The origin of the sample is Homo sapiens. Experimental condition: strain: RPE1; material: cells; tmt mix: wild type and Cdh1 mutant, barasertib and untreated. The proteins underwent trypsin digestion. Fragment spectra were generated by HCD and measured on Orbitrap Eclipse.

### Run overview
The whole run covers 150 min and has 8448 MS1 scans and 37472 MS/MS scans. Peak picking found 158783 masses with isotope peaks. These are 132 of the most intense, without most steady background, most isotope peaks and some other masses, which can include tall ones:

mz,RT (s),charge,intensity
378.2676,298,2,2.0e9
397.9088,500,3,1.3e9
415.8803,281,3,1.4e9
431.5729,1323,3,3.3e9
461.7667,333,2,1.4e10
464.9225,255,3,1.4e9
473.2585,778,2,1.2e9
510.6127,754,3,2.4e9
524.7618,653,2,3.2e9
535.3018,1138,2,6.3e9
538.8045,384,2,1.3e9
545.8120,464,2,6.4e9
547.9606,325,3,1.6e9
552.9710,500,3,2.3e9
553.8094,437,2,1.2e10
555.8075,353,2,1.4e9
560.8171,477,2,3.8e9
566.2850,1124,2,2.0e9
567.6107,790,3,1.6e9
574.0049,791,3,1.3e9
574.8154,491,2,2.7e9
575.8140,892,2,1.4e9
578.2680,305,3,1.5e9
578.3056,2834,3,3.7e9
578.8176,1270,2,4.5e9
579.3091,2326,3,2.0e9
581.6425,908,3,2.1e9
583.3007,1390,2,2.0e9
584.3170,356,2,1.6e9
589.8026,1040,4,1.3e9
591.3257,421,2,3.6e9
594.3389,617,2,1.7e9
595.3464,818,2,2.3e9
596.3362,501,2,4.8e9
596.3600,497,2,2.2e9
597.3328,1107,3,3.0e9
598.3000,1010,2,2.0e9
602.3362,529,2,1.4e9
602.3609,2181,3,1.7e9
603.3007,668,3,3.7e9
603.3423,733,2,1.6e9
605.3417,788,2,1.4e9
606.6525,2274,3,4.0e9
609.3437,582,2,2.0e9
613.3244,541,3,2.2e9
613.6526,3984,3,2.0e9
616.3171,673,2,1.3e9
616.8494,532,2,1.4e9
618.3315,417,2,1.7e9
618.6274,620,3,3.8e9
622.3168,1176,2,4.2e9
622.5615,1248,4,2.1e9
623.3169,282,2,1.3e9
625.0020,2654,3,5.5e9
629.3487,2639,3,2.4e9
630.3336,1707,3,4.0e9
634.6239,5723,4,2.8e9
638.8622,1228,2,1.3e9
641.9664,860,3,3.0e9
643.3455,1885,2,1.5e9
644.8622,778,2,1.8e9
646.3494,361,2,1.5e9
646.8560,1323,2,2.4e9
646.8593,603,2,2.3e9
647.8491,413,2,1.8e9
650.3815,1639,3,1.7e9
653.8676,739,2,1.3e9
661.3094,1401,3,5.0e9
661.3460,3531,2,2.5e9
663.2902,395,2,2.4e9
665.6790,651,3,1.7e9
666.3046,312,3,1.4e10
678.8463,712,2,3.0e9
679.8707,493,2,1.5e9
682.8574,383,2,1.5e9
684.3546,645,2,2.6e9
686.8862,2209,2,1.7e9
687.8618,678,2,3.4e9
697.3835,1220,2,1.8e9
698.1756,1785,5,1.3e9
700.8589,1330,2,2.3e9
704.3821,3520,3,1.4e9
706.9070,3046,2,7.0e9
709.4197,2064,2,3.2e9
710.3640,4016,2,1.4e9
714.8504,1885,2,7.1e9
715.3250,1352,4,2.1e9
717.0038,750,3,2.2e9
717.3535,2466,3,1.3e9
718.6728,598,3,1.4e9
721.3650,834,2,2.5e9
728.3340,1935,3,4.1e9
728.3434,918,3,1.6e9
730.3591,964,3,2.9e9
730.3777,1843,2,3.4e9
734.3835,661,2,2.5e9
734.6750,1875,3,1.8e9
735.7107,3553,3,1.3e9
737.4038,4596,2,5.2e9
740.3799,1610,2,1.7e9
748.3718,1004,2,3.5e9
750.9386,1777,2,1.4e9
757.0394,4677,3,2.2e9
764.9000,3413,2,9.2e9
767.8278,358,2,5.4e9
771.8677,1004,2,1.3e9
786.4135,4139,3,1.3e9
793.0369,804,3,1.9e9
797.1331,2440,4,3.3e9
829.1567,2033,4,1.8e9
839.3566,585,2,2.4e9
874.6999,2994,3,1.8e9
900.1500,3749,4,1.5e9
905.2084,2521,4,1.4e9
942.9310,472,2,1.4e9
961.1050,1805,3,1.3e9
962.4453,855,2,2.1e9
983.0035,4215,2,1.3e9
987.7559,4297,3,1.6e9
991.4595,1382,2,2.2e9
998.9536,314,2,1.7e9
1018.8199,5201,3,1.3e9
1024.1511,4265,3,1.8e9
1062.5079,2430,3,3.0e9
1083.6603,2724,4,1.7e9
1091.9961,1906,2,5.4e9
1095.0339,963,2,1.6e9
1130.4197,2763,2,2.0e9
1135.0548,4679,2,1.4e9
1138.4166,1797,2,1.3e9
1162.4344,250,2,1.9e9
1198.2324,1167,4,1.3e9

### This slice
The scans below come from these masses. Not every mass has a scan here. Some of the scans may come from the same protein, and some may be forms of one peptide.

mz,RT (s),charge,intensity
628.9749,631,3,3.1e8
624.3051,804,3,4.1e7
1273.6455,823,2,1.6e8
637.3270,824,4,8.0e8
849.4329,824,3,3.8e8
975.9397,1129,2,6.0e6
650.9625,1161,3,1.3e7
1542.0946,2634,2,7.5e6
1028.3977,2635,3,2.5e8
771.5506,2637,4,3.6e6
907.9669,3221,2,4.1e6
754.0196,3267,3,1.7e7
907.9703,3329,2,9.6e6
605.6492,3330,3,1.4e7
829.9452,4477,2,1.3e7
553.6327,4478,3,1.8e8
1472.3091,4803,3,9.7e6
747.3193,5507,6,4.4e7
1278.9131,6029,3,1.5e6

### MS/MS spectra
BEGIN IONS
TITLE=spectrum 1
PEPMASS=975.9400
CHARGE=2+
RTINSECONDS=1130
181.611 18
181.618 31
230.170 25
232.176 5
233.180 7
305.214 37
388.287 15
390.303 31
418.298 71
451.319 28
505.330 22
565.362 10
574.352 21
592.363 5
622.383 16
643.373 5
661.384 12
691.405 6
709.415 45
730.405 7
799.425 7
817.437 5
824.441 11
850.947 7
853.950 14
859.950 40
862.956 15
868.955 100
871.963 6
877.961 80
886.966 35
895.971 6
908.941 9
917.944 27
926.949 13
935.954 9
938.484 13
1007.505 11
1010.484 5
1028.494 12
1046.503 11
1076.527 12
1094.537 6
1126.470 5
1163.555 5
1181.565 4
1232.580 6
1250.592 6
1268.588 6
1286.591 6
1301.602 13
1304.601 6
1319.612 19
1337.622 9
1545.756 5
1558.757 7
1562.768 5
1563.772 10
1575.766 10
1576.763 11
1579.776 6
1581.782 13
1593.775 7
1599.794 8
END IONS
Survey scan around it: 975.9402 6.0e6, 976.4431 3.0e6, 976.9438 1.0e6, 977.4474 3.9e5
Assigned peaks: 305.21 -> tag ion, 390.30 -> a1, 418.30 -> b1, 451.32 -> y1, 505.33 -> b2, 565.36 -> y2, 574.35 -> b3-H2O, 592.36 -> b3, 622.38 -> y3, 661.38 -> b4-H3PO4, 691.41 -> y4-H2O, 709.42 -> y4, 824.44 -> y5, 926.95 -> precursor-H3PO4++, 938.48 -> y6, 1007.51 -> y7-H3PO4, 1094.54 -> y8-H3PO4
Best candidate: [TMTpro]-LSSS[Phospho]SS[Phospho]NDSGNK[TMTpro] [possible]; alternatively [TMTpro]-LSS[Phospho]SSS[Phospho]NDSGNK[TMTpro] [unlikely]; alternatively [TMTpro]-LSSS[Phospho]S[Phospho]SNDSGNK[TMTpro] [unlikely]
The doubt is over which residue is modified.

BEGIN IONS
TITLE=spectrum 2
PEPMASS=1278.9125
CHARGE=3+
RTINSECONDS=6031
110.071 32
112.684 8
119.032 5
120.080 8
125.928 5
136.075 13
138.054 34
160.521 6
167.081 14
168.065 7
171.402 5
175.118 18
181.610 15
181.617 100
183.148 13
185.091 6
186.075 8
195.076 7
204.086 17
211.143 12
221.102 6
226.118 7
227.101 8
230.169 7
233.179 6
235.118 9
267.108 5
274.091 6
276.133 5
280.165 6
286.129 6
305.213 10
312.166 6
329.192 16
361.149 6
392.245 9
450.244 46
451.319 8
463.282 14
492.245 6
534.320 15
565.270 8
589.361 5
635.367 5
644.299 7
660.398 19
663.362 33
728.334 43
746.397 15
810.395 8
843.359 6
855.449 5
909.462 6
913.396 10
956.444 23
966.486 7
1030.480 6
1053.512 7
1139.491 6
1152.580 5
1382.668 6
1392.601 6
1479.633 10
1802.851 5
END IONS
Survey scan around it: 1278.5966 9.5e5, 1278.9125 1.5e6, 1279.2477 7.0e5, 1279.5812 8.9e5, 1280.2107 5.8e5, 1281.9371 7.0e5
Assigned peaks: 110.07 -> immonium H, 120.08 -> immonium F, 136.08 -> immonium Y, 175.12 -> y1, 305.21 -> tag ion, 392.25 -> b1, 450.24 -> y3, 463.28 -> b2, 534.32 -> b3, 565.27 -> y4, 635.37 -> a4, 663.36 -> b4, 728.33 -> y5, 746.40 -> b5-CH4SO, 810.40 -> b5, 843.36 -> y6, 909.46 -> b6-CH4SO, 956.44 -> y7, 966.49 -> b7-CH4SO, 1030.48 -> b7, 1392.60 -> y11, 1479.63 -> y12, 1802.85 -> y15
Best candidate: [TMTpro]-SAAEM[Oxidation]YGS[Phospho]VTEHPSPSPLLSSSFDLDYDFQR via the M+1 peak [unlikely]; alternatively [TMTpro]-SAAEM[Oxidation]YGSVTEHPSPS[Phospho]PLLSSSFDLDYDFQR via the M+1 peak [unlikely]; alternatively [TMTpro]-SAAEM[Oxidation]YGSVTEHPS[Phospho]PSPLLSSSFDLDYDFQR via the M+1 peak [unlikely]; alternatively [TMTpro]-SAAEM[Oxidation]YGSVT[Phospho]EHPSPSPLLSSSFDLDYDFQR via the M+1 peak [unlikely]
The doubt is over which residue is modified.

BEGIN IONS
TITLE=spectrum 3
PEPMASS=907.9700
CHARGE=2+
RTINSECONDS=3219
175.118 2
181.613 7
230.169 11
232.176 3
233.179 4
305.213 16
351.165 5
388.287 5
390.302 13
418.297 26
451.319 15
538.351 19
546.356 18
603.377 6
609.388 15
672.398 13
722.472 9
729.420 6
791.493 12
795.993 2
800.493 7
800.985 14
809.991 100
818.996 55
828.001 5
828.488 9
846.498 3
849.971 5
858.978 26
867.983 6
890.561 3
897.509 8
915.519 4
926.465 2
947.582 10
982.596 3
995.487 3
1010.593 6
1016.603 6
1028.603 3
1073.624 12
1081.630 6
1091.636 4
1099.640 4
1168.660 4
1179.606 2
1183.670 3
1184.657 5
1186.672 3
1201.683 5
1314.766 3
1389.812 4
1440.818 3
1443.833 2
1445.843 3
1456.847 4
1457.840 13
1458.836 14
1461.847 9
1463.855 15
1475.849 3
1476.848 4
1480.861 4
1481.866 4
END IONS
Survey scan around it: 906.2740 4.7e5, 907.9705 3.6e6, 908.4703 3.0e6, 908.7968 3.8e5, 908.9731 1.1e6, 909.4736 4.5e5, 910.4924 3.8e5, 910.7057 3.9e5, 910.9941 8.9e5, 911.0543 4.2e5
Assigned peaks: 305.21 -> tag ion, 390.30 -> a1, 418.30 -> b1, 451.32 -> y1, 538.35 -> y2, 546.36 -> b2, 603.38 -> b3, 609.39 -> y3, 672.40 -> b4-H3PO4, 722.47 -> y4, 729.42 -> b5-H3PO4, 791.49 -> y5-H3PO4, 828.49 -> b6-H3PO4, 858.98 -> precursor-H3PO4++, 890.56 -> y6-H3PO4, 926.47 -> b6, 947.58 -> y7-H3PO4, 995.49 -> b7-H3PO4, 1179.61 -> b9-H3PO4
Best candidate: [TMTpro]-LQGS[Phospho]GVS[Phospho]LASK[TMTpro] [confident]

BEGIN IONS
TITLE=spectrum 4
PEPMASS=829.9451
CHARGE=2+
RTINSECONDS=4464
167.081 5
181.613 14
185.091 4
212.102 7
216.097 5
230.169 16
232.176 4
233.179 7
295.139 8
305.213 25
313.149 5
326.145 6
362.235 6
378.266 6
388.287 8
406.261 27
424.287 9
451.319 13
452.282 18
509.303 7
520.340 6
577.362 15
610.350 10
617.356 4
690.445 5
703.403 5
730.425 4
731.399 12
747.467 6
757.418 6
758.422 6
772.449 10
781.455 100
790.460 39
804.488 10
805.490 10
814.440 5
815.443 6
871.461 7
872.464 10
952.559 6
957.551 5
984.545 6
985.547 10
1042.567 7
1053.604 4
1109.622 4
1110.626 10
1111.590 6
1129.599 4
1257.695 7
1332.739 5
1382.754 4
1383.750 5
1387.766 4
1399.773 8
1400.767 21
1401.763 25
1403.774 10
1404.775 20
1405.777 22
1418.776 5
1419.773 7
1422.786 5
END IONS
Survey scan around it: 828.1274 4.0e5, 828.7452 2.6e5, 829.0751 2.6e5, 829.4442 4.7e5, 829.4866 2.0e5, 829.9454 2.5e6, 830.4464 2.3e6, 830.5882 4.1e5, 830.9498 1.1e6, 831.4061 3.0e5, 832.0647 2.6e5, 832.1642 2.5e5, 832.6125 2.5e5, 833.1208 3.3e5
Assigned peaks: 305.21 -> tag ion, 424.29 -> a1, 451.32 -> y1, 452.28 -> b1, 509.30 -> b2, 520.34 -> y2-H3PO4, 577.36 -> y3-H3PO4, 610.35 -> b3, 690.45 -> y4-H3PO4, 747.47 -> y5-H3PO4, 757.42 -> b4, 804.49 -> y6-H3PO4, 805.49 -> y6-H3PO4 M+1, 814.44 -> b5, 871.46 -> b6, 984.55 -> b7, 1109.62 -> y9-H3PO4
Best candidate: [TMTpro]-FGTFGGLGS[Phospho]K[TMTpro] [confident]

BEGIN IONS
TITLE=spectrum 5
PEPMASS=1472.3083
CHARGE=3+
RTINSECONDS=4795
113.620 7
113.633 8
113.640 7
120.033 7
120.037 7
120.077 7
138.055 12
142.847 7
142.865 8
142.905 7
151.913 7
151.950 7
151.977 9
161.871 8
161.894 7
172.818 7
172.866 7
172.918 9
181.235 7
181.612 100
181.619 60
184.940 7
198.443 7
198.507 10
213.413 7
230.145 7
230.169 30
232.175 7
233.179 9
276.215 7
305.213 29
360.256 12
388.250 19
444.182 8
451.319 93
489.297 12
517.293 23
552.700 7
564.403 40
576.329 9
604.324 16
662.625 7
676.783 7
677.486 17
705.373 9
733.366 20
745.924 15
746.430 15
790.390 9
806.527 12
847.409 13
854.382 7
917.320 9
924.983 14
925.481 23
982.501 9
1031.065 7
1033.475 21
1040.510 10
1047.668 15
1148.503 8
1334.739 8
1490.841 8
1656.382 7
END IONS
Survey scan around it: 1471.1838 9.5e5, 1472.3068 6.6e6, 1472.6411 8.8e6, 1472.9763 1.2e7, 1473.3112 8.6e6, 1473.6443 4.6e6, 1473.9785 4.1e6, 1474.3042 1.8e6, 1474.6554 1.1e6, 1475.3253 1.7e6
Assigned peaks: 305.21 -> tag ion, 444.18 -> DRGD internal, 451.32 -> y1, 517.29 -> b2-CH4SO, 564.40 -> y2, 604.32 -> b3-CH4SO, 677.49 -> y3, 733.37 -> b4-CH4SO, 745.92 -> y10++, 746.43 -> y10++ M+1, 790.39 -> b5-CH4SO, 806.53 -> y4, 847.41 -> b6-CH4SO, 854.38 -> b5, 924.98 -> y13++, 925.48 -> y13++ M+1, 982.50 -> y14++, 1033.48 -> b8-CH4SO, 1047.67 -> y6, 1148.50 -> b9-CH4SO, 1334.74 -> y9, 1490.84 -> y10
Best candidate: [TMTpro]-M[Oxidation]ESEGGADDS[Phospho]AEEGDLLDDDDNEDRGDDQLELIK[TMTpro] [likely]; alternatively [TMTpro]-M[Oxidation]ES[Phospho]EGGADDSAEEGDLLDDDDNEDRGDDQLELIK[TMTpro] [unlikely]
The doubt is over which residue is modified.

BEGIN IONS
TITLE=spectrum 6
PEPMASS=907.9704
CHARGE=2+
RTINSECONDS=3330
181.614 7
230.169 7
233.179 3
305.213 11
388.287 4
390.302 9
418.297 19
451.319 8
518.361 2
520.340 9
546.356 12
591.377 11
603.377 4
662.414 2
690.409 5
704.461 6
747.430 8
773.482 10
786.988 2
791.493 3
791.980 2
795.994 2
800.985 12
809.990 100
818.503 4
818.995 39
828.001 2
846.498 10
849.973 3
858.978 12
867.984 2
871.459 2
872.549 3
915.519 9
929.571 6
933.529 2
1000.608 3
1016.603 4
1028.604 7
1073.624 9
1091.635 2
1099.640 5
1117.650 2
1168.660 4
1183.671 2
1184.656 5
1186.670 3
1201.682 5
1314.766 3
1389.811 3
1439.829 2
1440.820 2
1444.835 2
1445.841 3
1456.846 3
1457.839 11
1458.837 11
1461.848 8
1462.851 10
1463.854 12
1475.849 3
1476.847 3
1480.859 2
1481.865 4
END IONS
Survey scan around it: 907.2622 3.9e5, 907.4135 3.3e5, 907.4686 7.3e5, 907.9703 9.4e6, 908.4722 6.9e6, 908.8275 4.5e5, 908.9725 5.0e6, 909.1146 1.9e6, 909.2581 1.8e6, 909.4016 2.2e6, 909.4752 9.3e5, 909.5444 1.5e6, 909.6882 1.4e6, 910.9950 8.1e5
The same precursor as scan 3, but 2 min later. A modification may sit on another residue here, which would move the fragments between the two sites. The peaks in common include that scan's b1, b2, b3 and y1.
Assigned peaks: 305.21 -> tag ion, 390.30 -> a1, 418.30 -> b1, 451.32 -> y1, 518.36 -> a2, 520.34 -> y2-H3PO4, 546.36 -> b2, 591.38 -> y3-H3PO4, 603.38 -> b3, 662.41 -> a4, 690.41 -> b4, 704.46 -> y4-H3PO4, 747.43 -> b5, 818.50 -> a6, 846.50 -> b6, 858.98 -> precursor-H3PO4++, 871.46 -> y5-H3PO4, 915.52 -> b7-H3PO4, 1028.60 -> b8-H3PO4, 1099.64 -> b9-H3PO4
Best candidate: [TMTpro]-LQGSGVS[Phospho]LAS[Phospho]K[TMTpro] [confident]

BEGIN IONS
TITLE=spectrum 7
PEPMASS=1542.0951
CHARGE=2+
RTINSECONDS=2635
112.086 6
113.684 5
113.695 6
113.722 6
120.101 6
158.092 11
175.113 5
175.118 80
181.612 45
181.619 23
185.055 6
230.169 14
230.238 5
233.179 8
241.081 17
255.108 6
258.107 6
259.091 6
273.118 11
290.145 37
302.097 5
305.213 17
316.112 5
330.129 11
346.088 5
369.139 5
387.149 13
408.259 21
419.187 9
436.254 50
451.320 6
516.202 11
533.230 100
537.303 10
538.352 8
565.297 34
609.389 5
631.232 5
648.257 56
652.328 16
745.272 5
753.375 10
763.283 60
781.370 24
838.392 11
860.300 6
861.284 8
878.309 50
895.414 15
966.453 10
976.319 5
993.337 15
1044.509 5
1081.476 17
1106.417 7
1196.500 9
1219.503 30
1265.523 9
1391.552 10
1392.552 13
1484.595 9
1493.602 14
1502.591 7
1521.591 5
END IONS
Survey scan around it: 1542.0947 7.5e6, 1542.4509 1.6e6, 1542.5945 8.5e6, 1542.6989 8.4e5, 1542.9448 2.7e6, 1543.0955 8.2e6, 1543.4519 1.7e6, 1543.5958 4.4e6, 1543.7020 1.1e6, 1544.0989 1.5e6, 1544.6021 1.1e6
Assigned peaks: 112.09 -> immonium R-NH3, 158.09 -> y1-NH3, 175.12 -> y1, 241.08 -> EE-H2O internal, 259.09 -> EE internal, 273.12 -> y2-NH3, 290.15 -> y2, 302.10 -> ADD internal, 305.21 -> tag ion, 316.11 -> EEG internal, 330.13 -> AEE internal, 346.09 -> DDD internal, 387.15 -> AEEG internal, 408.26 -> a1, 419.19 -> y3, 436.25 -> b1, 516.20 -> y4-NH3, 533.23 -> y4, 537.30 -> a2, 565.30 -> b2, 631.23 -> y5-NH3, 648.26 -> y5, 652.33 -> b3, 745.27 -> y6-H2O, 753.38 -> a4, 763.28 -> y6, 781.37 -> b4, 838.39 -> b5, 860.30 -> y7-H2O, 861.28 -> y7-NH3, 878.31 -> y7, 895.41 -> b6, 966.45 -> b7, 976.32 -> y8-NH3, 993.34 -> y8, 1081.48 -> b8, 1106.42 -> y9, 1196.50 -> b9, 1219.50 -> y10, 1265.52 -> b10-H3PO4, 1391.55 -> y12, 1392.55 -> y12 M+1, 1502.59 -> y13-H2O
Best candidate: [TMTpro]-MESEGGADDS[Phospho]AEEGDLLDDDDNEDR [confident]

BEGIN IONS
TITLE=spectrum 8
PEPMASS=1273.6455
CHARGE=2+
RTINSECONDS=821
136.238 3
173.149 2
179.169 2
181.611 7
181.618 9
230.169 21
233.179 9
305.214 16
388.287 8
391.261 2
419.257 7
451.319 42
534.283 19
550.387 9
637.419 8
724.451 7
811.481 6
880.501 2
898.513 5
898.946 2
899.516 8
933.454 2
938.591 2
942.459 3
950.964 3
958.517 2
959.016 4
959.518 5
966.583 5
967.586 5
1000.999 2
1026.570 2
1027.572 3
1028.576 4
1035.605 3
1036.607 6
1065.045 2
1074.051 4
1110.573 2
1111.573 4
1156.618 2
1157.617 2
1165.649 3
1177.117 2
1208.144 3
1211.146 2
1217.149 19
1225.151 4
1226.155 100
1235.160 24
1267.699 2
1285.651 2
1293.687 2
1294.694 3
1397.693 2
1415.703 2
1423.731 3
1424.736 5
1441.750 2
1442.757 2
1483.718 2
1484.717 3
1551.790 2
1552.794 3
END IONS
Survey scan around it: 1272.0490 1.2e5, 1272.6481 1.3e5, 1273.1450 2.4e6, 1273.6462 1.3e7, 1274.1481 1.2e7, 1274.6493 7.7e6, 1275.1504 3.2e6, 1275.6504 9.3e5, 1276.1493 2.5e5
Assigned peaks: 305.21 -> tag ion, 391.26 -> a1, 419.26 -> b1, 451.32 -> y1, 534.28 -> b2, 550.39 -> y2, 637.42 -> y3, 724.45 -> y4, 811.48 -> y5, 880.50 -> y6-H2O, 898.51 -> y6, 938.59 -> a3, 966.58 -> b3, 967.59 -> b3 M+1, 1026.57 -> y7, 1035.61 -> b4-H3PO4, 1293.69 -> b6-H3PO4
Best candidate: [TMTpro]-NDK[TMTpro]S[Phospho]EEEQSSSSVK[TMTpro] [confident]

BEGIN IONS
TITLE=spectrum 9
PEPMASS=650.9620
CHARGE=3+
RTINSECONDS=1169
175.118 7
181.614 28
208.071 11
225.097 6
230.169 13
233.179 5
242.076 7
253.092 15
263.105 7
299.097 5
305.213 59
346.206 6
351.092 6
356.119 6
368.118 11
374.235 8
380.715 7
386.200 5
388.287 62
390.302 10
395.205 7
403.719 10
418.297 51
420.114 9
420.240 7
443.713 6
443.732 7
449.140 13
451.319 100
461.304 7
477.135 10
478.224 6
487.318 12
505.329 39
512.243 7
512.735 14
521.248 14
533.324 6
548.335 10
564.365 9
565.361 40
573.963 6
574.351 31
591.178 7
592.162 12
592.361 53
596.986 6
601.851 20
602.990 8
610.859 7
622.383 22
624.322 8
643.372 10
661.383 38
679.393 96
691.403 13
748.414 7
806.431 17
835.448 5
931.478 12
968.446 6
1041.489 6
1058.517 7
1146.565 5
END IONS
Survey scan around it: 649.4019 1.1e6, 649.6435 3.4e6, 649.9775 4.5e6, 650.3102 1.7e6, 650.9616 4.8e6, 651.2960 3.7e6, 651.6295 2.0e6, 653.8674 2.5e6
Assigned peaks: 305.21 -> tag ion, 346.21 -> y4-H3PO4++, 390.30 -> a1, 403.72 -> y5-H3PO4++, 418.30 -> b1, 451.32 -> y1, 487.32 -> b2-H2O, 505.33 -> b2, 548.34 -> y2-NH3, 564.37 -> a3, 565.36 -> y2, 574.35 -> b3-H2O, 592.36 -> b3, 622.38 -> y3, 661.38 -> b4-H2O, 679.39 -> b4, 691.40 -> y4-H3PO4, 748.41 -> b5-H2O, 806.43 -> y5-H3PO4, 835.45 -> b6-H3PO4
Best candidate: [TMTpro]-LSSSSS[Phospho]NDS[Phospho]GNK[TMTpro] [likely]; alternatively [TMTpro]-LSSSS[Phospho]SNDS[Phospho]GNK[TMTpro] [unlikely]
The doubt is over which residue is modified.

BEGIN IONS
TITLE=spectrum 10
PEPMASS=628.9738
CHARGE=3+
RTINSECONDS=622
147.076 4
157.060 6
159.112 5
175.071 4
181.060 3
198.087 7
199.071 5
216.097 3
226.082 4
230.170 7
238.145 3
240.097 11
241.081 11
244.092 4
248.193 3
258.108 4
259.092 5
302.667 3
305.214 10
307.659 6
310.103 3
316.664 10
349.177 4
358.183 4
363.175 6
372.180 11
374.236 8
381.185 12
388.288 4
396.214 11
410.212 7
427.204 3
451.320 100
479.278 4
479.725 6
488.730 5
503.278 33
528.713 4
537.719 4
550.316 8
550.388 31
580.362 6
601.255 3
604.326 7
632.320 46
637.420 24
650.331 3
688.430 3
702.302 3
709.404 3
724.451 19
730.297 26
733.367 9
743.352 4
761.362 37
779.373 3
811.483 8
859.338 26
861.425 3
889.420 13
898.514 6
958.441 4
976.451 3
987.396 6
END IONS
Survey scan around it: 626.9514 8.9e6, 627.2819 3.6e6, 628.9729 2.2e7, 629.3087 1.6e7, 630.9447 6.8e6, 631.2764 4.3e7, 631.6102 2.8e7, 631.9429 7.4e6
Against scan 8, the neutral mass is about 661.38 Da lighter. The peaks in common include that scan's y1, y2, y3, y4, y5 and y6.
Assigned peaks: 147.08 -> SS-CO internal, 157.06 -> SS-H2O internal, 175.07 -> SS internal, 198.09 -> QS-H2O internal, 216.10 -> QS internal, 240.10 -> EQ-H2O internal, 241.08 -> EE-H2O internal, 258.11 -> EQ internal, 259.09 -> EE internal, 305.21 -> tag ion, 451.32 -> y1, 503.28 -> b2-H3PO4, 550.39 -> y2, 601.26 -> b2, 632.32 -> b3-H3PO4, 637.42 -> y3, 702.30 -> a3, 724.45 -> y4, 730.30 -> b3, 761.36 -> b4-H3PO4, 811.48 -> y5, 859.34 -> b4, 889.42 -> b5-H3PO4, 898.51 -> y6, 976.45 -> b6-H3PO4, 987.40 -> b5
Best candidate: [TMTpro]-S[Phospho]EEEQSSSSVK[TMTpro] [confident]

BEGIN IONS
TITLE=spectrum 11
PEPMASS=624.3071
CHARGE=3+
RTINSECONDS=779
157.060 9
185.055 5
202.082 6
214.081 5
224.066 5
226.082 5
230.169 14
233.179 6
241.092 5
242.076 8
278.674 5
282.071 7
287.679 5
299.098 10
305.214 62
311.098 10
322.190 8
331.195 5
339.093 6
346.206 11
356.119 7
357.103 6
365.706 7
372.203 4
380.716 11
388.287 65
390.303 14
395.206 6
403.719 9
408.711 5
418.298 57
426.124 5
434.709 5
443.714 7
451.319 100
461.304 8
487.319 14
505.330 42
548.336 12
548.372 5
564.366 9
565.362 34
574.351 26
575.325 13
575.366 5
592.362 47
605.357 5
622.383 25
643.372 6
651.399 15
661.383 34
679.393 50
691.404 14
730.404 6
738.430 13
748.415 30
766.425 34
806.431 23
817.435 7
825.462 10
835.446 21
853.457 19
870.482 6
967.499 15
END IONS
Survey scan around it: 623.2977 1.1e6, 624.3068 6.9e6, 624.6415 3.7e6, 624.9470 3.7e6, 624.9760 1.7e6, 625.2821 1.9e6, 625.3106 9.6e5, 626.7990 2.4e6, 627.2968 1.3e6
Assigned peaks: 202.08 -> SN internal, 305.21 -> tag ion, 346.21 -> y4-H3PO4++, 390.30 -> a1, 403.72 -> y5-H3PO4++, 418.30 -> b1, 451.32 -> y1, 487.32 -> b2-H2O, 505.33 -> b2, 548.34 -> y2-NH3, 564.37 -> a3, 565.36 -> y2, 574.35 -> b3-H2O, 592.36 -> b3, 605.36 -> y3-NH3, 622.38 -> y3, 651.40 -> a4, 661.38 -> b4-H2O, 679.39 -> b4, 691.40 -> y4-H3PO4, 738.43 -> a5, 748.42 -> b5-H2O, 766.43 -> b5, 806.43 -> y5-H3PO4, 825.46 -> a6, 835.45 -> b6-H2O, 853.46 -> b6, 967.50 -> b7
Best candidate: [TMTpro]-LSSSSSNDS[Phospho]GNK[TMTpro] [confident]

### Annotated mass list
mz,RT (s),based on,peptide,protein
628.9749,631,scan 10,[TMTpro]-S[Phospho]EEEQSSSSVK[TMTpro],HNRNPC
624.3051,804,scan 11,[TMTpro]-LSSSSSNDS[Phospho]GNK[TMTpro],AHNAK
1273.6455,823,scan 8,[TMTpro]-NDK[TMTpro]S[Phospho]EEEQSSSSVK[TMTpro],HNRNPC
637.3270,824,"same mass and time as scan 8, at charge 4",[TMTpro]-NDK[TMTpro]S[Phospho]EEEQSSSSVK[TMTpro],HNRNPC
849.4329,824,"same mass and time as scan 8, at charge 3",[TMTpro]-NDK[TMTpro]S[Phospho]EEEQSSSSVK[TMTpro],HNRNPC
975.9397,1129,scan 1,[TMTpro]-LSSS[Phospho]SS[Phospho]NDSGNK[TMTpro] (site uncertain),AHNAK
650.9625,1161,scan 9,[TMTpro]-LSSSSS[Phospho]NDS[Phospho]GNK[TMTpro] (site uncertain),AHNAK
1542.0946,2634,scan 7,[TMTpro]-MESEGGADDS[Phospho]AEEGDLLDDDDNEDR,HNRNPC
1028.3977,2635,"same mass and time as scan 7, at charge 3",[TMTpro]-MESEGGADDS[Phospho]AEEGDLLDDDDNEDR,HNRNPC
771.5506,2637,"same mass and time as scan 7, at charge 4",[TMTpro]-MESEGGADDS[Phospho]AEEGDLLDDDDNEDR,HNRNPC
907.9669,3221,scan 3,[TMTpro]-LQGS[Phospho]GVS[Phospho]LASK[TMTpro],AHNAK
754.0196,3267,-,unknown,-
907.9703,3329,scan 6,[TMTpro]-LQGSGVS[Phospho]LAS[Phospho]K[TMTpro],AHNAK
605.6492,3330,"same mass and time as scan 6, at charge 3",[TMTpro]-LQGSGVS[Phospho]LAS[Phospho]K[TMTpro],AHNAK
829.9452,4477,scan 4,[TMTpro]-FGTFGGLGS[Phospho]K[TMTpro],AHNAK
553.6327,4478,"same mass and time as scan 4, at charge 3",[TMTpro]-FGTFGGLGS[Phospho]K[TMTpro],AHNAK
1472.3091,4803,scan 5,[TMTpro]-M[Oxidation]ESEGGADDS[Phospho]AEEGDLLDDDDNEDRGDDQLELIK[TMTpro] (site uncertain),HNRNPC
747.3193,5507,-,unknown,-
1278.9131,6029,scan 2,[TMTpro]-SAAEM[Oxidation]YGS[Phospho]VTEHPSPSPLLSSSFDLDYDFQR via the M+1 peak (site uncertain),HNRNPC

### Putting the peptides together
- Scans 1, 3, 4, 6, 9 and 11: 3 peptides of Neuroblast differentiation-associated protein AHNAK (AHNAK, Q09666). These scans cover residues 5822-5831, 5848-5858 and 5862-5873 of its 5890 residues.
- Scans 2, 5, 7, 8 and 10: 5 peptides of Heterogeneous nuclear ribonucleoproteins C1/C2 (HNRNPC, P07910). These scans cover residues 100-130, 230-243 and 251-284 of its 306 residues.